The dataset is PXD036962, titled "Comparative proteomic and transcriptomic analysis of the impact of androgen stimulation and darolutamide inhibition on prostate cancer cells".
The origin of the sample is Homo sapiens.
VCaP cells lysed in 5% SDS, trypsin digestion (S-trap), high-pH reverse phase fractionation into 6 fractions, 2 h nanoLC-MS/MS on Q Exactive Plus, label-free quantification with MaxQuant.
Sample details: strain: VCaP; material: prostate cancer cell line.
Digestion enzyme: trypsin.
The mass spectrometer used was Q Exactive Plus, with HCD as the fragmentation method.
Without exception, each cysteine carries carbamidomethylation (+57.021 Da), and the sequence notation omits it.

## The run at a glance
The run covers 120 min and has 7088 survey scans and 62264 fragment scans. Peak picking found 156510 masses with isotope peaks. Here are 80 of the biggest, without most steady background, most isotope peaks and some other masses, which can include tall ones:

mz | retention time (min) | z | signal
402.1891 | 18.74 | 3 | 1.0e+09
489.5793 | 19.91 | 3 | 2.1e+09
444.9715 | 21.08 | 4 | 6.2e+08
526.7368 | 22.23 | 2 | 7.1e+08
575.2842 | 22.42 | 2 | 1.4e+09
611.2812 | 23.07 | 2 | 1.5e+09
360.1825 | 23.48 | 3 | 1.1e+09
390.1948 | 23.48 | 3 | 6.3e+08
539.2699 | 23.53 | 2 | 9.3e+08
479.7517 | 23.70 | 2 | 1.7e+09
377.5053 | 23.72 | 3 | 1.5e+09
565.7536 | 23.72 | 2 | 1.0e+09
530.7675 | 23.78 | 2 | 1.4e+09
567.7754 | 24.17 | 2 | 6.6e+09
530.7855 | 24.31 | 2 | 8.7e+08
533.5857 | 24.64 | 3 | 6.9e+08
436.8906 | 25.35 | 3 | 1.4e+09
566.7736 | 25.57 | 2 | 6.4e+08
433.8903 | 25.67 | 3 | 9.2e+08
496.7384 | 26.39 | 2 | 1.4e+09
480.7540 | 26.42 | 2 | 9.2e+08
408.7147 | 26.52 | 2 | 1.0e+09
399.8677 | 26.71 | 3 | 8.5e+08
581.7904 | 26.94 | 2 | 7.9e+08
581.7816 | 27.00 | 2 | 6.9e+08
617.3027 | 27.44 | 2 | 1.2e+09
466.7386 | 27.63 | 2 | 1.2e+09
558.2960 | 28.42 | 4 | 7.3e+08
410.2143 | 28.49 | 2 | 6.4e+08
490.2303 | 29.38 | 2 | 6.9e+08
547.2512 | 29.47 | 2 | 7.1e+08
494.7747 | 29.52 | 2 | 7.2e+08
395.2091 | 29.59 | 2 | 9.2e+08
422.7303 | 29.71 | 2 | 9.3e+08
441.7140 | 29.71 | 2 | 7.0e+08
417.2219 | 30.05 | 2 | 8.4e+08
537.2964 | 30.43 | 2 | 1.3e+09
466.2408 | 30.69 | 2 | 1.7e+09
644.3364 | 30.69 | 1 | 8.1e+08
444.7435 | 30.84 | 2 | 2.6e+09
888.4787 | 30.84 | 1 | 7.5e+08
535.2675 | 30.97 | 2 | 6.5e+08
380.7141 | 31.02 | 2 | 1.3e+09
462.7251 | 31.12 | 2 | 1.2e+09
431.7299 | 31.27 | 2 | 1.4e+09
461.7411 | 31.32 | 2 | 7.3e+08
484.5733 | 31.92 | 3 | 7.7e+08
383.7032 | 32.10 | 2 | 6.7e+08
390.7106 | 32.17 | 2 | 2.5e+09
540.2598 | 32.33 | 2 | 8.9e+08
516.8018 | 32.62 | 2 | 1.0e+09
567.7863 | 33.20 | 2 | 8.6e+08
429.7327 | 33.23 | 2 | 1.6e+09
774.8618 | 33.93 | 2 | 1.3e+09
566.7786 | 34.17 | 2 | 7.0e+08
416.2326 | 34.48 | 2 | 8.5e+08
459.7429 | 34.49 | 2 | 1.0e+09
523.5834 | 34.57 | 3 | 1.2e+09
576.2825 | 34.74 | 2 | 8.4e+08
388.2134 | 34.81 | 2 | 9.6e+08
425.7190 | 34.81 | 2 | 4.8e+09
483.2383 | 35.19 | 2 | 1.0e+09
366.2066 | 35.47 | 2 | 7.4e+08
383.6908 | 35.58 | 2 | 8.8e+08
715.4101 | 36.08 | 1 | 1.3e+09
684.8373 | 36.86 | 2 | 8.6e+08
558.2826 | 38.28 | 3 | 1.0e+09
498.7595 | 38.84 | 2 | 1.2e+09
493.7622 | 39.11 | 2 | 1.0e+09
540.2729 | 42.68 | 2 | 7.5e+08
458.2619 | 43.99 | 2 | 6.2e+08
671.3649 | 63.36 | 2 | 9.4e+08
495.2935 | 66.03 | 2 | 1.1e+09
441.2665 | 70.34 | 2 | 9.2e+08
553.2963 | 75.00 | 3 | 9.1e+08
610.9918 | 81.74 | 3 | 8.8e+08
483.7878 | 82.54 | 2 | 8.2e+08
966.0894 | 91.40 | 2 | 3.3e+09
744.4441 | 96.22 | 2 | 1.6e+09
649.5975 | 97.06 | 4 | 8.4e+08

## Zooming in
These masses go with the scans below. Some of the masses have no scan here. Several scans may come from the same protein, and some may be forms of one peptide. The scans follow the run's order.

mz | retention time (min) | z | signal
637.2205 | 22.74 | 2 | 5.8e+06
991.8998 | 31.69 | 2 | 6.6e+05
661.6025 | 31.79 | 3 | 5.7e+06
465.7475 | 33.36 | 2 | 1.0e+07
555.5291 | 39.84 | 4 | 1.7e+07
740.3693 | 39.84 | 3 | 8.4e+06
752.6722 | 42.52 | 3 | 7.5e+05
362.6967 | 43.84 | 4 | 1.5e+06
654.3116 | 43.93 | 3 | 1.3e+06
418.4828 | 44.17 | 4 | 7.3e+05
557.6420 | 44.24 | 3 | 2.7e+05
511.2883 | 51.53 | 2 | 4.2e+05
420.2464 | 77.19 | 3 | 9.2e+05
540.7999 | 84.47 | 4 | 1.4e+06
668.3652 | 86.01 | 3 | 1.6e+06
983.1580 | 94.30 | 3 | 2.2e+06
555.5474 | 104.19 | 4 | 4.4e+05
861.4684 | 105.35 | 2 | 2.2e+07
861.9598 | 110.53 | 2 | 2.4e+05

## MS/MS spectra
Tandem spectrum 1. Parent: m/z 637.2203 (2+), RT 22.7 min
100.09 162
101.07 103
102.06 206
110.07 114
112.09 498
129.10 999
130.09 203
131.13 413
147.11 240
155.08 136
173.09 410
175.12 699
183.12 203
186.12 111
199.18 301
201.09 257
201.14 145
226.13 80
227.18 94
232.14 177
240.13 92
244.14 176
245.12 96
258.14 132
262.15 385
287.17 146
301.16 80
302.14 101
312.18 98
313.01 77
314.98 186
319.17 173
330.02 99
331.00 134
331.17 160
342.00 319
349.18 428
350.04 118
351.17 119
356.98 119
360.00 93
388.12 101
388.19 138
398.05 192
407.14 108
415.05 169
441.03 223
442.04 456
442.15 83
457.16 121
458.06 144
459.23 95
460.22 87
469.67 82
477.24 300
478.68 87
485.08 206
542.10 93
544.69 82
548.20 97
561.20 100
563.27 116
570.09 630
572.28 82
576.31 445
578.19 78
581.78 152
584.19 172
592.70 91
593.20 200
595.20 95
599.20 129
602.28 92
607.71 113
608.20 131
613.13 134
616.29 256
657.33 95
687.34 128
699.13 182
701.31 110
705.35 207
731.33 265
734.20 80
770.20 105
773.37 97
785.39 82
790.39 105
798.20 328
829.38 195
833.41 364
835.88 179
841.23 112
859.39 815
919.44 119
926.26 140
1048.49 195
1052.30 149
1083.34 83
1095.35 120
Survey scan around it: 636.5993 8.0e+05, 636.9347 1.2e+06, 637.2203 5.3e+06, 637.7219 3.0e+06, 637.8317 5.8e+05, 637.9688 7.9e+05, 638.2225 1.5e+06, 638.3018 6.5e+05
Suggested sequence: unknown

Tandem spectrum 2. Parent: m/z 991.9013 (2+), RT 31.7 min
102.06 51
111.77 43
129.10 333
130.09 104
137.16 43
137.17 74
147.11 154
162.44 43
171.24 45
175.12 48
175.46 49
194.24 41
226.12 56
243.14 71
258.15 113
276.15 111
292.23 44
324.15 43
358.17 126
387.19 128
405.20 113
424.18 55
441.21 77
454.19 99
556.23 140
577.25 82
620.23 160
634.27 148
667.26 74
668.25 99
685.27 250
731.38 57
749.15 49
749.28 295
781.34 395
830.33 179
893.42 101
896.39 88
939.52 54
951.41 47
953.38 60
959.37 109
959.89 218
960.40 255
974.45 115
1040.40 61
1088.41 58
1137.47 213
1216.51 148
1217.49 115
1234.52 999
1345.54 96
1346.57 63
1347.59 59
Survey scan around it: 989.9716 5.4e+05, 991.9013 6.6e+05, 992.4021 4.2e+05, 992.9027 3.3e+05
Suggested sequence: KNDM(ox)DEPPSGDFGGDEEK - 99%
Source protein: Chromodomain-helicase-DNA-binding protein 4 (CHD4, Q14839)
Labelled peaks: imm E (102.06), y1-H2O (129.10), y1-NH3 (130.09), y1 (147.11), b2-NH3 (226.12), b2 (243.14), y2-H2O (258.15), y2 (276.15), internal EPP (324.15), b3 (358.17), y3-H2O (387.19), y3 (405.20), b4-CH4SO (441.21), internal PPSGD (454.19), b5-CH4SO (556.23), y5 (577.25), b5 (620.23), y6 (634.27), b6-CH4SO (685.27), b6 (749.28), y7 (781.34), y9 (953.38), y10 (1040.40), y11 (1137.47), y12-H2O (1216.51), y12-NH3 (1217.49), y12 (1234.52), y13-H2O (1345.54)

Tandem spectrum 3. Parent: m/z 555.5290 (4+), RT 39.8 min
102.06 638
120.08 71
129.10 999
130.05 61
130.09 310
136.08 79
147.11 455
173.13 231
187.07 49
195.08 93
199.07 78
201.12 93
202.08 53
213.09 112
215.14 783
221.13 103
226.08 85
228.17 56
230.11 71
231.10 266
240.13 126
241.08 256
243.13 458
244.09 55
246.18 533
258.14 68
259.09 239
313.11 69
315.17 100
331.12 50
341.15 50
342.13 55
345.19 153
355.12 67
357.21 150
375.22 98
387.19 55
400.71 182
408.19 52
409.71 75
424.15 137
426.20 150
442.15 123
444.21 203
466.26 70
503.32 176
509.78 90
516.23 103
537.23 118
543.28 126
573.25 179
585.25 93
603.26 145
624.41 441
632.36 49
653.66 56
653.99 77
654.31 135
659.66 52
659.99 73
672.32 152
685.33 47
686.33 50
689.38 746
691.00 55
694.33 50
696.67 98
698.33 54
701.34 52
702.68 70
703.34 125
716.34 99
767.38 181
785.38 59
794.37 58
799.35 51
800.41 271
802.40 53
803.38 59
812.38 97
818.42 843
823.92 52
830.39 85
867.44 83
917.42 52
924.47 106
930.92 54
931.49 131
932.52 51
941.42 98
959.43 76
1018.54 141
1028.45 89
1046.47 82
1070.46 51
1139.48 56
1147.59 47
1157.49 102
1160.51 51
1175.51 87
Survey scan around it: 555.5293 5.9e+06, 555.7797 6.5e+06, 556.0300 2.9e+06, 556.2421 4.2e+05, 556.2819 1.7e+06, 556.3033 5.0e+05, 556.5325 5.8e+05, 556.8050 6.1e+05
Suggested sequence: IEENSLKEEESIEGEKEVK - 99%
Source protein: Chromodomain-helicase-DNA-binding protein 4 (CHD4, Q14839)
Labelled peaks: imm E (102.06), y1-H2O (129.10), y1-NH3 (130.09), y1 (147.11), internal SL-CO (173.13), internal EG (187.07), internal SL (201.12), internal NS (202.08), a2 (215.14), internal EN-H2O (226.08), y2-H2O (228.17), internal EE-CO (231.10), internal KE-H2O (240.13), internal EE-H2O (241.08), b2 (243.13), internal EN (244.09), y2 (246.18), internal KE (258.14), internal EE (259.09), internal ENS-H2O (313.11), internal NSL (315.17), internal ENS (331.12), y6^2+ (345.19), y3-H2O (357.21), y3 (375.22), internal KEE (387.19), y7-H2O^2+ (400.71), y7^2+ (409.71), internal ENSL (444.21), y8^2+ (466.26), y4 (503.32), y9^2+ (509.78), internal KEEE (516.23), b5 (573.25), y5 (632.36), y17^3+ (659.66), y17^3+ isotope (659.99), b6 (686.33), y6 (689.38), y12-H2O^2+ (694.33), b12^2+ (701.34), y18^3+ (702.68), y12^2+ (703.34), y13^2+ (767.38), b14^2+ (794.37), y7-H2O (800.41), y7 (818.42), y14^2+ (823.92), y15^2+ (867.44), y16^2+ (924.47), y9 (1018.54), y10 (1147.59)

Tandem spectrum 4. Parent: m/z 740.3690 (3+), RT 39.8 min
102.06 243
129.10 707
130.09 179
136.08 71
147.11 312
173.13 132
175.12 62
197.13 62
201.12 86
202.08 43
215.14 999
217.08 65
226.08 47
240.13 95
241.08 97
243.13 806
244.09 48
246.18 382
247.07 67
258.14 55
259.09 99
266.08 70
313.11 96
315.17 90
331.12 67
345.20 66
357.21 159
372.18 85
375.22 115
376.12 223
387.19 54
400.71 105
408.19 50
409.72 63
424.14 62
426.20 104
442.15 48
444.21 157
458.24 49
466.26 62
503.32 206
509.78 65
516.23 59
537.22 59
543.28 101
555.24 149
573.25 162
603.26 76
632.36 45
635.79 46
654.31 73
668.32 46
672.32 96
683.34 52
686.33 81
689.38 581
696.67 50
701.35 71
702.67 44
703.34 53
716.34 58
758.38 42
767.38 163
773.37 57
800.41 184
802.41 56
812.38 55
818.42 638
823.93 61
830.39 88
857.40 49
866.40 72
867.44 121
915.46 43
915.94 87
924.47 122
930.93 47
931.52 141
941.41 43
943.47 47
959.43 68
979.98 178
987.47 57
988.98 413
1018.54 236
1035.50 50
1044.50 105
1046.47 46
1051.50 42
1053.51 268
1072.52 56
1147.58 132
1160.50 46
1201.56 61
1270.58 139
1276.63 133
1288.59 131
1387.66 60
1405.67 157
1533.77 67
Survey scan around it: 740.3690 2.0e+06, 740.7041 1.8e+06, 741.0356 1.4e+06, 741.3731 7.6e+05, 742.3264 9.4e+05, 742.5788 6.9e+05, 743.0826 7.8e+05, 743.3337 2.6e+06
Same neutral mass as scan 3, at another charge and at about the same time. Shared peaks include scan 3's y9^2+, y10, y12^2+, y13^2+, y14^2+, y15^2+, y16^2+ and y18^3+.
Suggested sequence: IEENSLKEEESIEGEKEVK - 99%
Source protein: Chromodomain-helicase-DNA-binding protein 4 (CHD4, Q14839)
Labelled peaks: imm E (102.06), y1-H2O (129.10), y1-NH3 (130.09), y1 (147.11), internal SL-CO (173.13), internal SL (201.12), internal NS (202.08), a2 (215.14), internal ES (217.08), internal EN-H2O (226.08), internal KE-H2O (240.13), internal EE-H2O (241.08), b2 (243.13), internal EN (244.09), y2 (246.18), internal KE (258.14), internal EE (259.09), internal ENS-H2O (313.11), internal NSL (315.17), internal ENS (331.12), y6^2+ (345.20), y3-H2O (357.21), b3 (372.18), y3 (375.22), internal KEE (387.19), y7-H2O^2+ (400.71), y7^2+ (409.72), internal ENSL (444.21), y8^2+ (466.26), y4 (503.32), y9^2+ (509.78), internal KEEE (516.23), b5-H2O (555.24), b5 (573.25), y5 (632.36), b11-H2O^2+ (635.79), b6-H2O (668.32), b6 (686.33), y6 (689.38), b12^2+ (701.35), y18^3+ (702.67), y12^2+ (703.34), y13-H2O^2+ (758.38), y13^2+ (767.38), y7-H2O (800.41), y7 (818.42), y14^2+ (823.93), y15^2+ (867.44), y16-H2O^2+ (915.46), y16-NH3^2+ (915.94), y16^2+ (924.47), y8 (931.52), b8 (943.47), y17-H2O^2+ (979.98), b17^2+ (987.47), y17^2+ (988.98), y9 (1018.54), y18-H2O^2+ (1044.50), y18^2+ (1053.51), b9 (1072.52), y10 (1147.58), b10 (1201.56), b11-H2O (1270.58), y11 (1276.63), b11 (1288.59), y12-H2O (1387.66), y12 (1405.67), y13 (1533.77)

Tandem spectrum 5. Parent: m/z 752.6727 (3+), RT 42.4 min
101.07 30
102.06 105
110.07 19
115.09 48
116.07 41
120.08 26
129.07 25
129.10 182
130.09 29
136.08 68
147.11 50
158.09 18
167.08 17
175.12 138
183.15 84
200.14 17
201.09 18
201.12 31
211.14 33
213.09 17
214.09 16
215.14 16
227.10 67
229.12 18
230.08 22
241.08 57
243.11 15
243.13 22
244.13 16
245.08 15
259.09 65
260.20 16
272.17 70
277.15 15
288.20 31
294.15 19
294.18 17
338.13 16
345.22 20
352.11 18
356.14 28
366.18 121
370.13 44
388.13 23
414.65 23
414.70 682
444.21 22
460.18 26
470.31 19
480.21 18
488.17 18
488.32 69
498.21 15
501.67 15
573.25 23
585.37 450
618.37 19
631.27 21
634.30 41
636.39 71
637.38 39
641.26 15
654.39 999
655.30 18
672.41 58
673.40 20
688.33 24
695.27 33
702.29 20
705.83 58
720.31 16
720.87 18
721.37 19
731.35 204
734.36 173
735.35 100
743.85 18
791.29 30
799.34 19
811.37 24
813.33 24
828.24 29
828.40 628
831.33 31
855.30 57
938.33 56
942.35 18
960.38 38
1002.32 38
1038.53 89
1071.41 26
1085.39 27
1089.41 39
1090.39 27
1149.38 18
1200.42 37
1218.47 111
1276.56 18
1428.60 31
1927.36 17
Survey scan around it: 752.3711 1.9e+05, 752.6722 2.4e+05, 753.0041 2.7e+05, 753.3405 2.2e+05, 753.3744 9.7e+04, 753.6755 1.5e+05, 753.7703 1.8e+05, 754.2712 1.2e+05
Suggested sequence: AKDEEEEEEEPLPPCEAVR - 99%
Source protein: RUN domain-containing protein 1 (RUNDC1, Q96C34)
Labelled peaks: imm E (102.06), y1-NH3 (158.09), y1 (175.12), b2 (200.14), y4-NH3^2+ (229.12), internal EEP-H2O (338.13), y3 (345.22), internal EEP (356.14), y6^2+ (366.18), internal EEE-H2O (370.13), internal EEE (388.13), y7^2+ (414.70), b4 (444.21), b5 (573.25), y5 (634.30), b6 (702.29), y6 (731.35), y7-NH3 (811.37), b7-H2O (813.33), y7 (828.40), b7 (831.33), b8-H2O (942.35), b8 (960.38), y9 (1038.53), b9-H2O (1071.41), b9 (1089.41), b10 (1218.47), b12 (1428.60)

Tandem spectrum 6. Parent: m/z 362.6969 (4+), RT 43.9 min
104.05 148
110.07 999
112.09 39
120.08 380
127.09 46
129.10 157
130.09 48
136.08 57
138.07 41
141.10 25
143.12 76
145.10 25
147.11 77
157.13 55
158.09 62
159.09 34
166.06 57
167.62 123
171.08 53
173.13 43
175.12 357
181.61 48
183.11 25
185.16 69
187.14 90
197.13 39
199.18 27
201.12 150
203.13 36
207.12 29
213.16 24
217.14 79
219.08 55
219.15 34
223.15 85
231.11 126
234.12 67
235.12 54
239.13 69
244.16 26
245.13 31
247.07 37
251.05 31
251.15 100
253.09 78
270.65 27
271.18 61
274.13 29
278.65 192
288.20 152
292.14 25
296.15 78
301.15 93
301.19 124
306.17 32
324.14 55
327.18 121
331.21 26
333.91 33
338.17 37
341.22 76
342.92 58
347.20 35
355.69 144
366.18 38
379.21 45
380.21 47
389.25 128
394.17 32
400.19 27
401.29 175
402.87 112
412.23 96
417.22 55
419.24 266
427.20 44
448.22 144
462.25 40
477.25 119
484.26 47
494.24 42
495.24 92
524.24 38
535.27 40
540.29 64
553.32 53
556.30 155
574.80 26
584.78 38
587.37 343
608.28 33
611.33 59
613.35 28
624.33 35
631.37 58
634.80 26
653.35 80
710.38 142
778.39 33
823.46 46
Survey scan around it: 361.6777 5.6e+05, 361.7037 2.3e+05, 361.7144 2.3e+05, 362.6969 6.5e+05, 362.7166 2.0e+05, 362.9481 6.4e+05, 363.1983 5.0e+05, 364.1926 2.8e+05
Suggested sequence: KLHDMLGPHMLR - 99%
Source protein: Chromodomain-helicase-DNA-binding protein 4 (CHD4, Q14839)
Labelled peaks: imm M (104.05), imm H (110.07), imm R-NH3 (112.09), b3^3+ (127.09), y1-NH3 (158.09), y1 (175.12), b3-NH3^2+ (181.61), internal PH-CO (207.12), internal ML-CO (217.14), internal DM-CO (219.08), internal LH-CO (223.15), internal PH (235.12), b4-NH3^2+ (239.13), internal ML (245.13), internal DM (247.07), internal LH (251.15), internal HD (253.09), y2-NH3 (271.18), y4^2+ (278.65), y2 (288.20), internal GPH (292.14), y5^2+ (327.18), y6^2+ (355.69), internal LHD (366.18), y10^3+ (402.87), y7^2+ (412.23), y3 (419.24), b4-NH3 (477.25), y9^2+ (535.27), y4 (556.30), b5-NH3 (608.28), y5 (653.35), y6 (710.38), b7-NH3 (778.39), y7 (823.46)

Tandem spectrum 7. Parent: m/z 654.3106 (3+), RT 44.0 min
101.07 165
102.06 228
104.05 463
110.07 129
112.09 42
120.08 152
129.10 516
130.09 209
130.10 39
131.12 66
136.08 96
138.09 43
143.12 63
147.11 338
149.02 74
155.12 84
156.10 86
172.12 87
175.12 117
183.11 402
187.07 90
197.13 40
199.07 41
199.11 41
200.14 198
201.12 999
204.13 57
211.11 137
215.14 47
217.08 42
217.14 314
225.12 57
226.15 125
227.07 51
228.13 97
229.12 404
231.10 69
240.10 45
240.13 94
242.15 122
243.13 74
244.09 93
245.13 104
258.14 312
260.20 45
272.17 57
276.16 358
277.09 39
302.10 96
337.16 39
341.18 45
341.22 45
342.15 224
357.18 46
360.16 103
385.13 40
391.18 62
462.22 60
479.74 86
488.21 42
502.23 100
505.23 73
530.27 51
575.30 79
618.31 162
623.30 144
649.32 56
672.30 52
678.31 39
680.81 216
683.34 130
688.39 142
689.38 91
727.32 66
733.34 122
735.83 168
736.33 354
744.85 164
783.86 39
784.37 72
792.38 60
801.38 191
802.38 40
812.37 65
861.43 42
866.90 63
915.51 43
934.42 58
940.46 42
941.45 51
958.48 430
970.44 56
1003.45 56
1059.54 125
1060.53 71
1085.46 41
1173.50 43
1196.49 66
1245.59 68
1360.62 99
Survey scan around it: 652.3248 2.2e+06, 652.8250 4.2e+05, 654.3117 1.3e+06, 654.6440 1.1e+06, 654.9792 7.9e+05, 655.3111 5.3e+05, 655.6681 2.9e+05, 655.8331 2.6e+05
Suggested sequence: EVMLQN(deam)GETPKDLNDEK - 99%
Source protein: Chromodomain-helicase-DNA-binding protein 4 (CHD4, Q14839)
Labelled peaks: imm Q (101.07), a1 (102.06), imm M (104.05), y1-H2O (129.10), y1-NH3 (130.09), y1 (147.11), internal GE (187.07), internal TP (199.11), internal LN-CO (200.14), a2 (201.12), b2-H2O (211.11), internal ML-CO (217.14), internal PK (226.15), internal LN (228.13), b2 (229.12), internal ET (231.10), internal LQ (242.15), internal QN(deam) (244.09), internal ML (245.13), y2-H2O (258.14), y2 (276.16), internal N(deam)GE (302.10), internal PKD (341.18), b3-H2O (342.15), internal LQN(deam) (357.18), b3 (360.16), y3 (391.18), y8^2+ (479.74), y4 (505.23), y9^2+ (530.27), y5 (618.31), y11^2+ (623.30), b12^2+ (672.30), y12^2+ (680.81), internal PKDLND (683.34), y6 (733.34), y13-H2O^2+ (735.83), y13-NH3^2+ (736.33), y13^2+ (744.85), y14-H2O^2+ (792.38), y14^2+ (801.38), y7 (861.43), y15^2+ (866.90), y8-H2O (940.46), y8-NH3 (941.45), y8 (958.48), y9 (1059.54), y11 (1245.59), y12 (1360.62)

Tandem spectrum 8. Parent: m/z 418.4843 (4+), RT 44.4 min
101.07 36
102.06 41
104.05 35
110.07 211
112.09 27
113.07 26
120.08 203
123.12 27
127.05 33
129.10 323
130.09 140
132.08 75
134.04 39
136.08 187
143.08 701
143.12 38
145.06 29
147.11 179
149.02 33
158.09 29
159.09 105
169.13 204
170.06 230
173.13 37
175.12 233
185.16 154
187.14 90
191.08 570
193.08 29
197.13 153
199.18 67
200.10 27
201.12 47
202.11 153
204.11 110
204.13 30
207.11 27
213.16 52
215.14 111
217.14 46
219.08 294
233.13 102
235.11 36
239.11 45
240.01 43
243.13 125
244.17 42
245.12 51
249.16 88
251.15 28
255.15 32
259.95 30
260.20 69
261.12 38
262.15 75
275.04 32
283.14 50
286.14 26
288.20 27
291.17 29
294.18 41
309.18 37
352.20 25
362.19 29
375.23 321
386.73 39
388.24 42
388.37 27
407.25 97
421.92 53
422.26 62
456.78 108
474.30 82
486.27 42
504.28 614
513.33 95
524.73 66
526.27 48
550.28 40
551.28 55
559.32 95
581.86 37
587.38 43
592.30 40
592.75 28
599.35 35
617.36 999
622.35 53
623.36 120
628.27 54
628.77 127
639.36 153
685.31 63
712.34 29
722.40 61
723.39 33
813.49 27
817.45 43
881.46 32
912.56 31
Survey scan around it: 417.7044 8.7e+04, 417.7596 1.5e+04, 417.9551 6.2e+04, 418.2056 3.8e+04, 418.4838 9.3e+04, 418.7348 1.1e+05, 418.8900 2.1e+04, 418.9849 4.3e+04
Suggested sequence: M(ox)M(ox)LTHLVVRPGLGSK - 90%
Source protein: Chromodomain-helicase-DNA-binding protein 4 (CHD4, Q14839) (or a close relative)
Labelled peaks: imm M (104.05), imm H (110.07), imm R-NH3 (112.09), y1-H2O (129.10), y1-NH3 (130.09), y1 (147.11), y3 (291.17), y11^3+ (388.24), y8^2+ (407.25), y12^3+ (421.92), y12^3+ isotope (422.26), y9^2+ (456.78), y10^2+ (513.33), y11^2+ (581.86), y8 (813.49), y9 (912.56)

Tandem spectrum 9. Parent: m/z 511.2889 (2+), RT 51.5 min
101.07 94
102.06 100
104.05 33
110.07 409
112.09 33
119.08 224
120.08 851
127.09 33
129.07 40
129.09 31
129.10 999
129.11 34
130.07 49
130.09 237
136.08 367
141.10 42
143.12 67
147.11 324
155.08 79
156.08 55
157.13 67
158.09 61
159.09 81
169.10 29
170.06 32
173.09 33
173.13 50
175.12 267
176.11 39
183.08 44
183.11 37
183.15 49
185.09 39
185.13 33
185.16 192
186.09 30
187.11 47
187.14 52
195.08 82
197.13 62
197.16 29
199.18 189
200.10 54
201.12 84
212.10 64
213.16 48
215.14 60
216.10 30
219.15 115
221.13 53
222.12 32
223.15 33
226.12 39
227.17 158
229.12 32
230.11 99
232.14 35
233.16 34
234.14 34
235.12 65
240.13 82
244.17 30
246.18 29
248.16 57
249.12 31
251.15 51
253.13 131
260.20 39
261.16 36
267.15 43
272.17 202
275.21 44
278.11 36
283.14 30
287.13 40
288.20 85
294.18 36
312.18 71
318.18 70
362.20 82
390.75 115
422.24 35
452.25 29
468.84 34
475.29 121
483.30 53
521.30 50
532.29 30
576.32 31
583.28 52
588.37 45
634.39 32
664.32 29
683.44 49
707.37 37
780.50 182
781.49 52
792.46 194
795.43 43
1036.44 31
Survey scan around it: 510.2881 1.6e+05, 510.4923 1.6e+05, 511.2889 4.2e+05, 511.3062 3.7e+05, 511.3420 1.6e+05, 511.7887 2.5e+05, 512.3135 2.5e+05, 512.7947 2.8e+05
Suggested sequence: TQGFILNTK - 99%
Source protein: WD repeat-containing protein 75 (WDR75, Q8IWA0)
Labelled peaks: imm Q (101.07), imm F (120.08), y1-H2O (129.10), y1-NH3 (130.09), y1 (147.11), b2-H2O (212.10), b2 (230.11), y2 (248.16), b3 (287.13), internal GFI (318.18), y3 (362.20), y8-NH3^2+ (452.25), y4 (475.29), y5 (588.37), y7 (792.46)

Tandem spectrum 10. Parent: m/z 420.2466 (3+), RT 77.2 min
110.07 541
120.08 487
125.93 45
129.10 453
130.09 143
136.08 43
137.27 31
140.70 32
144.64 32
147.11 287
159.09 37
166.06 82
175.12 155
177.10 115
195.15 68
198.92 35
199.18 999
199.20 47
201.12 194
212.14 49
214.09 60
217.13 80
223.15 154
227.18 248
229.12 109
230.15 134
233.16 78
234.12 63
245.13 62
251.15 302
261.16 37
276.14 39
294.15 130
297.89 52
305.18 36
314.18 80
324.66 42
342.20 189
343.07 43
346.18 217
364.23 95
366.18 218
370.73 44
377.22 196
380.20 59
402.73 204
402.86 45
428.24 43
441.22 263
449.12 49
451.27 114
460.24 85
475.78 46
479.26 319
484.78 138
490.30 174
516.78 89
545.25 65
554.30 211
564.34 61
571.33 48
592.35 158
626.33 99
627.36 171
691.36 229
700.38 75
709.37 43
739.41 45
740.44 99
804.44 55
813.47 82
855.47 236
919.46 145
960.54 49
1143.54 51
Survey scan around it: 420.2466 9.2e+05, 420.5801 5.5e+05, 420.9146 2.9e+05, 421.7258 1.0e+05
Suggested sequence: ILLDIHIFM(ox)K - 99%
Source protein: Cytoskeleton-associated protein 5 (CKAP5, Q14008)
Labelled peaks: imm H (110.07), imm F (120.08), y1-H2O (129.10), y1-NH3 (130.09), y1 (147.11), a2 (199.18), internal LD-CO (201.12), internal IH-CO (223.15), b2 (227.18), internal LD (229.12), y2-CH4SO (230.15), internal IF-CO (233.16), internal IH (251.15), internal IF (261.16), y2 (294.15), y5-CH4SO^2+ (314.18), y5^2+ (346.18), internal IHI (364.23), internal DIH (366.18), y3-CH4SO (377.22), y6^2+ (402.73), y7-CH4SO^2+ (428.24), y3 (441.22), y7^2+ (460.24), internal LDIH (479.26), y8-CH4SO^2+ (484.78), y4-CH4SO (490.30), y8^2+ (516.78), internal HIFM(ox) (545.25), y4 (554.30), y5-CH4SO (627.36), y5 (691.36), y6 (804.44), y7-CH4SO (855.47), y7 (919.46)

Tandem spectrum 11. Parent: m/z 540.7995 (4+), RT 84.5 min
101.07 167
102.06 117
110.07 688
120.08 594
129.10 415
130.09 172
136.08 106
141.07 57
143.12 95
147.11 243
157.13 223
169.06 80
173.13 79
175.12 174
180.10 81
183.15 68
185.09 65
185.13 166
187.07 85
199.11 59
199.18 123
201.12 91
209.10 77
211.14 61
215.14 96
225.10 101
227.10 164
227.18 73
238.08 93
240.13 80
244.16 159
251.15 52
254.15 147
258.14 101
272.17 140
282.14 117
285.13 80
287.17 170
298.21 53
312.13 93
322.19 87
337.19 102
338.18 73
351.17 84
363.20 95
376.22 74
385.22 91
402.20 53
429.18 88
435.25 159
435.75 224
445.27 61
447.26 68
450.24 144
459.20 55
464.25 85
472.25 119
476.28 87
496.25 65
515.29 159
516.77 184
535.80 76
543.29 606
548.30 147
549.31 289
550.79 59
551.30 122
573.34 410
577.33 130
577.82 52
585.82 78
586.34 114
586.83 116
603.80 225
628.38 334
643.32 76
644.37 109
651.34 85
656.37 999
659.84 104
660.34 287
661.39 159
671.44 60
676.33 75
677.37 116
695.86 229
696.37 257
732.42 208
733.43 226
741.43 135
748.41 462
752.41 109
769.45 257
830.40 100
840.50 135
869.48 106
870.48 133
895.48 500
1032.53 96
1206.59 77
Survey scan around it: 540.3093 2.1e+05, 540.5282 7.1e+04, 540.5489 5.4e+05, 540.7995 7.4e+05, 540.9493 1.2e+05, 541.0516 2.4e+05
Suggested sequence: RLDSALLALSSHFAQVQFR selected as M+1 - 99%
Source protein: RUN domain-containing protein 1 (RUNDC1, Q96C34)
Labelled peaks: imm Q (101.07), imm H (110.07), imm F (120.08), internal AL-CO (157.13), internal LS-CO (173.13), y1 (175.12), internal AL (185.13), internal LL-CO (199.18), internal LS (201.12), internal SH (225.10), internal LL (227.18), internal HF (285.13), internal ALL (298.21), internal SSH (312.13), y2 (322.19), b3 (385.22), y3 (450.24), internal SSHF (459.20), y12^3+ (464.25), b4 (472.25), a5 (515.29), y8^2+ (516.77), b5 (543.29), y4 (549.31), y10^2+ (603.80), a6 (628.38), y11-H2O^2+ (651.34), b6 (656.37), y11^2+ (660.34), y5 (677.37), y12^2+ (695.86), y12^2+ isotope (696.37), y6 (748.41), y13^2+ (752.41), b7 (769.45), b8 (840.50), y7 (895.48), y8 (1032.53), y10 (1206.59)

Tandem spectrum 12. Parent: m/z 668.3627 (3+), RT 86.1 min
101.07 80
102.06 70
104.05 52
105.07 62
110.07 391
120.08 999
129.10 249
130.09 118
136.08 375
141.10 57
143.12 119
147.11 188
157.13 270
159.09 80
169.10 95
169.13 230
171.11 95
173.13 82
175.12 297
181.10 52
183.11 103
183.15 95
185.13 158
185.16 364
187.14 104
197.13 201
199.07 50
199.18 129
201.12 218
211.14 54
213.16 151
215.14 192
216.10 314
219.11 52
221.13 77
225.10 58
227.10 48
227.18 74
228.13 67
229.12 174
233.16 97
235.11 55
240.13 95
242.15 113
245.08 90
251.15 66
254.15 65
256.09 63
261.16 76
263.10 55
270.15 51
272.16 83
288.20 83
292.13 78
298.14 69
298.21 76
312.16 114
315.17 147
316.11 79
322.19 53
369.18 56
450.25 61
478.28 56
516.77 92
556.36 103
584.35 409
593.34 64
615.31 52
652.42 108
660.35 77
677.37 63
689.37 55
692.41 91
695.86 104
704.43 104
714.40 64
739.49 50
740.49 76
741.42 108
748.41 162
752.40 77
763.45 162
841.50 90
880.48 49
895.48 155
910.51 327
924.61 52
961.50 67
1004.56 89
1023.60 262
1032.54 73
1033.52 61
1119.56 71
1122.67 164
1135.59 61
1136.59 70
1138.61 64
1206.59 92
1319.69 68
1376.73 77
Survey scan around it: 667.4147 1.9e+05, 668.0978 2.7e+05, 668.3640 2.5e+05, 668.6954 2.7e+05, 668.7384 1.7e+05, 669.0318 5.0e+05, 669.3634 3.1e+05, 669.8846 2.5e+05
Suggested sequence: LDSALLALSSHFAQVQFR - 99%
Source protein: RUN domain-containing protein 1 (RUNDC1, Q96C34)
Labelled peaks: imm Q (101.07), imm H (110.07), imm F (120.08), y1 (175.12), a2 (201.12), b2 (229.12), b3-H2O (298.14), internal ALL (298.21), y2 (322.19), b4-H2O (369.18), y3 (450.25), y8^2+ (516.77), y11^2+ (660.35), y5 (677.37), y12^2+ (695.86), y6 (748.41), y13^2+ (752.40), y7 (895.48), y8 (1032.54), y9 (1119.56), y10 (1206.59), y11 (1319.69)

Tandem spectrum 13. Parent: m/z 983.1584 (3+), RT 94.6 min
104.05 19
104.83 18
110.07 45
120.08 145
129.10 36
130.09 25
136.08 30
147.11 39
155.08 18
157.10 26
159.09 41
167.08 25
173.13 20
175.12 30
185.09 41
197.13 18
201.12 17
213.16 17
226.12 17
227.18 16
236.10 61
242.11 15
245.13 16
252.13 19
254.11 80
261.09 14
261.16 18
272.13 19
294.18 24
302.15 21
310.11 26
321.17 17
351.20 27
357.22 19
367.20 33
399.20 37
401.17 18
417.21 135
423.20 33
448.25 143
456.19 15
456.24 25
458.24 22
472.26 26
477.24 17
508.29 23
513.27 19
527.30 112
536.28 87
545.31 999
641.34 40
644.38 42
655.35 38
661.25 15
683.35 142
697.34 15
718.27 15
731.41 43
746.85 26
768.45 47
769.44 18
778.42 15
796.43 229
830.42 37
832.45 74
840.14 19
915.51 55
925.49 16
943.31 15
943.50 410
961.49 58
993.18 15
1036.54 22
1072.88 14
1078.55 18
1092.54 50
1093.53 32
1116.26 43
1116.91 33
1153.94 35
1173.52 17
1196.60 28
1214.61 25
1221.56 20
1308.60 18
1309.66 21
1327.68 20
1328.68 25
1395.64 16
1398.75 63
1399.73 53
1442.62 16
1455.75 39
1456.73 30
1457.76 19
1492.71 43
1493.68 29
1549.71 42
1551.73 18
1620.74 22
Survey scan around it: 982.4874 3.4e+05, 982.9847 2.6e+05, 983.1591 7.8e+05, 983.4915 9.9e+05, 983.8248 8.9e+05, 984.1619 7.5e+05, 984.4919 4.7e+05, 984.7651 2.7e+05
Suggested sequence: HGDLLFLFPSSLAGPSSEMETSVPPGFK - 99%
Source protein: Nuclear protein localization protein 4 homolog (NPLOC4, Q8TAT6)
Labelled peaks: imm M (104.05), imm H (110.07), imm F (120.08), y1-H2O (129.10), y1-NH3 (130.09), y1 (147.11), internal GP (155.08), internal PS-CO (157.10), internal PS-H2O (167.08), internal SL-CO (173.13), internal PS (185.09), internal VP (197.13), internal SL (201.12), internal AGP (226.12), internal LL (227.18), internal GPS (242.11), internal FP (245.13), internal PPG (252.13), internal EM (261.09), internal LF (261.16), y2 (294.18), internal PGF (302.15), b3 (310.11), y3 (351.20), internal PPGF (399.20), b4 (423.20), y4 (448.25), internal PSSLA (456.24), b8^2+ (472.26), a5 (508.29), internal PSSLAG (513.27), b5 (536.28), y5 (545.31), y6 (644.38), b12-H2O^2+ (655.35), internal PSSEME (661.25), b6 (683.35), y7 (731.41), y14^2+ (746.85), b7-H2O (778.42), b7 (796.43), y8 (832.45), a8 (915.51), b8-H2O (925.49), b8 (943.50), y9 (961.49), y10 (1092.54), b11-H2O (1196.60), b11 (1214.61), y11 (1221.56), y12 (1308.60), b12 (1327.68), b12 isotope (1328.68), y13 (1395.64), b13 (1398.75), b14 (1455.75), y14 (1492.71), y15 (1549.71), y16 (1620.74)

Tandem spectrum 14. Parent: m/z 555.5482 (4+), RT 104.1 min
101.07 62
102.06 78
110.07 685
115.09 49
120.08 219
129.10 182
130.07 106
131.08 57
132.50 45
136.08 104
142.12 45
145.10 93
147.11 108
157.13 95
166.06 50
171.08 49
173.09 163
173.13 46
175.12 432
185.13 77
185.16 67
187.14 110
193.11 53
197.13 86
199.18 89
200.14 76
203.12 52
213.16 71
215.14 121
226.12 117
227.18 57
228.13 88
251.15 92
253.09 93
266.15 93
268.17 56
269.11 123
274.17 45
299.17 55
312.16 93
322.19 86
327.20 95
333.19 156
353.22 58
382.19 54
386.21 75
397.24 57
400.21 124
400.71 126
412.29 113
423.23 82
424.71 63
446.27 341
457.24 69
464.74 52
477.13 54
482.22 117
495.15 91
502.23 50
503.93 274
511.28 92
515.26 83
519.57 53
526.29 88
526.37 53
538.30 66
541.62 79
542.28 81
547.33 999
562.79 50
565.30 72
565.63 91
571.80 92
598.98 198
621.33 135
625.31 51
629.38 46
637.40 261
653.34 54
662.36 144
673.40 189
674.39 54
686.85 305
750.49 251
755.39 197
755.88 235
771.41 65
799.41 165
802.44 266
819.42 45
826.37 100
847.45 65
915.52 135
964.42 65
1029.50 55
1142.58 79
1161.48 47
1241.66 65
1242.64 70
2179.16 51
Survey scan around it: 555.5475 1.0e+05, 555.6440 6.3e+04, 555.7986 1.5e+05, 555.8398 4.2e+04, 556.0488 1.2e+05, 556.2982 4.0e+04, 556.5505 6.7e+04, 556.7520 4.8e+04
Suggested sequence: (pyro)-QSLLTAIHMVLTEHDPFKR - 99%
Source protein: RUN domain-containing protein 1 (RUNDC1, Q96C34)
Labelled peaks: imm Q (101.07), imm E (102.06), imm H (110.07), imm F (120.08), internal TA-CO (145.10), internal AI-CO (157.13), a2 (171.08), internal TA (173.09), y1 (175.12), internal AI (185.13), internal VL-CO (185.16), internal LT-CO (187.14), internal LT-H2O (197.13), internal LL-CO (199.18), internal VL (213.16), internal LT (215.14), internal LL (227.18), internal IH (251.15), internal HD (253.09), internal HM (269.11), y4^2+ (274.17), b3 (312.16), internal AIH (322.19), internal IHM (382.19), y6^2+ (400.21), y6^2+ isotope (400.71), internal TAIH (423.23), y7^2+ (464.74), y12^3+ (503.93), y8^2+ (515.26), b5 (526.29), y13^3+ (541.62), y4 (547.33), y9-H2O^2+ (562.79), y14^3+ (565.30), y14^3+ isotope (565.63), y9^2+ (571.80), y15^3+ (598.98), y10^2+ (621.33), y5 (662.36), y11^2+ (686.85), y12^2+ (755.39), y6 (799.41), y14^2+ (847.45), y8 (1029.50), y9 (1142.58), y10 (1241.66)
Apparently also in the isolation window: KGLLPQILENLLSAR (3+), giving y3 (333.19), b4 (412.29), y4 (446.27), b6 (637.40), y6 (673.40), b7 (750.49), y7 (802.44)

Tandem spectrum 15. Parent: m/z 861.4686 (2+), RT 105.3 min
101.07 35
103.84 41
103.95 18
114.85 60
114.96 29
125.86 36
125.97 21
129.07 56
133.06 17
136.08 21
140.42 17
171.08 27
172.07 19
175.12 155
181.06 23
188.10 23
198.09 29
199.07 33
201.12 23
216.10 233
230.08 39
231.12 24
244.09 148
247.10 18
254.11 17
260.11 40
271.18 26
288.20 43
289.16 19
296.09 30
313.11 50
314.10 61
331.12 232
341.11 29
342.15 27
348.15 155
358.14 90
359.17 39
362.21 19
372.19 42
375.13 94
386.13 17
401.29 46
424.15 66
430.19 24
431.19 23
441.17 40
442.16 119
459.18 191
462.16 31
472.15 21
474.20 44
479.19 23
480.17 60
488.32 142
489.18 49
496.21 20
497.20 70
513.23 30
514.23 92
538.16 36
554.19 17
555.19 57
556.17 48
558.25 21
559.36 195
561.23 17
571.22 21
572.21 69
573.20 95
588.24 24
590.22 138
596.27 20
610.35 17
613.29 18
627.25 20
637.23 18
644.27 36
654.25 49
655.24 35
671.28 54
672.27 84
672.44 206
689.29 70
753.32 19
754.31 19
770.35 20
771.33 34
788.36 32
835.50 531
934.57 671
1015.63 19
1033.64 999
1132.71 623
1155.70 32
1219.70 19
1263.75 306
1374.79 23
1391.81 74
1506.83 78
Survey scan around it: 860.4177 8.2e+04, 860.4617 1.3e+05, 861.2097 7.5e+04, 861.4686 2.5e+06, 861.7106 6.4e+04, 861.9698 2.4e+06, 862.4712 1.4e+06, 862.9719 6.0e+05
Suggested sequence: TNDQMVVVYLASLIR - 99%
Source protein: 26S proteasome non-ATPase regulatory subunit 7 (PSMD7, P51665)
Labelled peaks: imm Q (101.07), imm Y (136.08), y1 (175.12), a2 (188.10), b2-H2O (198.09), b2-NH3 (199.07), internal SL (201.12), b2 (216.10), internal ND (230.08), internal MV (231.12), internal DQ (244.09), internal QM (260.11), y2-NH3 (271.18), y2 (288.20), b3-H2O (313.11), b3-NH3 (314.10), b3 (331.12), internal NDQ (358.14), internal QMV (359.17), internal VVY (362.21), internal DQM (375.13), y3 (401.29), a4 (431.19), b4-H2O (441.17), b4-NH3 (442.16), b4 (459.18), internal DQMV (474.20), y4 (488.32), internal NDQM (489.18), y5 (559.36), b5-H2O (572.21), b5-NH3 (573.20), b5 (590.22), b6-H2O (671.28), b6-NH3 (672.27), y6 (672.44), b6 (689.29), b7-H2O (770.35), b7-NH3 (771.33), b7 (788.36), y7 (835.50), y8 (934.57), y9-H2O (1015.63), y9 (1033.64), y10 (1132.71), y11 (1263.75), y12-NH3 (1374.79), y12 (1391.81), y13 (1506.83)

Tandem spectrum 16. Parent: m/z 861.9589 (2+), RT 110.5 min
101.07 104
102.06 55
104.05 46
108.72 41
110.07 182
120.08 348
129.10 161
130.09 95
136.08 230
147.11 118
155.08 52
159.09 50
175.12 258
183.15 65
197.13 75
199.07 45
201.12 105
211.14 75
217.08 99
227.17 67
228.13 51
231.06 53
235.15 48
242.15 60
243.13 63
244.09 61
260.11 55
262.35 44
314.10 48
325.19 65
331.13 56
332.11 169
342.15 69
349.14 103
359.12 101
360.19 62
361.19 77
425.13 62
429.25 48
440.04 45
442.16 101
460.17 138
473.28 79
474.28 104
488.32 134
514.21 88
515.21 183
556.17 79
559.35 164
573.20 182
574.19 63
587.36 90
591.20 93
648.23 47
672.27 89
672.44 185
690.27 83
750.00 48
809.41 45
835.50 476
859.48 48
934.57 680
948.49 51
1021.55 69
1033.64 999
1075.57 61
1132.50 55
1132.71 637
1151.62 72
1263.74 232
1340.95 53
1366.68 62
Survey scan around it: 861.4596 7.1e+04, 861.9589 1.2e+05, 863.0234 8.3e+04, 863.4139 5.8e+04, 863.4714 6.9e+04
Relative to scan 15, the neutral mass is about 0.98 Da heavier. Recurring here: scan 15's y4, y5, y6, y7, y8, y9, y10 and y11. Moved by the same mass: that scan's b2 to 217.08, b3 to 332.11, b4 to 460.17, b5 to 591.20, b6 to 690.27.
Suggested sequence: TN(deam)DQMVVVYLASLIR - 98%
Source protein: 26S proteasome non-ATPase regulatory subunit 7 (PSMD7, P51665)
Labelled peaks: imm Q (101.07), imm M (104.05), imm Y (136.08), y1 (175.12), b2-H2O (199.07), internal SL (201.12), b2 (217.08), internal LI (227.17), internal N(deam)D (231.06), internal DQ (244.09), internal QM (260.11), b3-H2O (314.10), b3 (332.11), internal N(deam)DQ (359.12), b4-H2O (442.16), b4 (460.17), y4 (488.32), y5 (559.35), b5-H2O (573.20), b5-NH3 (574.19), b5 (591.20), b6-H2O (672.27), y6 (672.44), b6 (690.27), y7 (835.50), y8 (934.57), y9 (1033.64), y10 (1132.71), y11 (1263.74)

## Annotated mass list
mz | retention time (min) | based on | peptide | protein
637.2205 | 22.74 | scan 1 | unassigned | -
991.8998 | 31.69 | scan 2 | KNDM(ox)DEPPSGDFGGDEEK | CHD4
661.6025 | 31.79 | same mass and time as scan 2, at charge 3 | KNDM(ox)DEPPSGDFGGDEEK | CHD4
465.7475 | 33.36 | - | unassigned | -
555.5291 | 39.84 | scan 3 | IEENSLKEEESIEGEKEVK | CHD4
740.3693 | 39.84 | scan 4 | IEENSLKEEESIEGEKEVK | CHD4
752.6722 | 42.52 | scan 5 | AKDEEEEEEEPLPPCEAVR | RUNDC1
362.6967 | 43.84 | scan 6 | KLHDMLGPHMLR | CHD4
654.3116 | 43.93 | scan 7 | EVMLQN(deam)GETPKDLNDEK | CHD4
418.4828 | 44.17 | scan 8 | M(ox)M(ox)LTHLVVRPGLGSK | CHD4 (or a close relative)
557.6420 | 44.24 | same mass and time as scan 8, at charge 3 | M(ox)M(ox)LTHLVVRPGLGSK | CHD4 (or a close relative)
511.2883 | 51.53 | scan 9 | TQGFILNTK | WDR75
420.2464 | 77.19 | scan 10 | ILLDIHIFM(ox)K | CKAP5
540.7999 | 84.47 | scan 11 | RLDSALLALSSHFAQVQFR selected as M+1 | RUNDC1
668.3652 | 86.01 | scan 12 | LDSALLALSSHFAQVQFR | RUNDC1
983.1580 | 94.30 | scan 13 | HGDLLFLFPSSLAGPSSEMETSVPPGFK | NPLOC4
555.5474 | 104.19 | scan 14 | (pyro)-QSLLTAIHMVLTEHDPFKR | RUNDC1
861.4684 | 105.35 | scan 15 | TNDQMVVVYLASLIR | PSMD7
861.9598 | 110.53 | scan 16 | TN(deam)DQMVVVYLASLIR | PSMD7

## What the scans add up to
- Scans 2, 3, 4, 6, 7 and 8: 5 peptides of Chromodomain-helicase-DNA-binding protein 4 (CHD4, Q14839). These scans cover residues 577-594, 945-956, 1192-1206, 1566-1584 and 1671-1687 of its 1912 residues. 1 of the peptides could also come from a close relative.
- Scans 5, 11, 12 and 14: 4 peptides of RUN domain-containing protein 1 (RUNDC1, Q96C34). These scans cover residues 21-39, 89-107 and 514-532 of its 613 residues.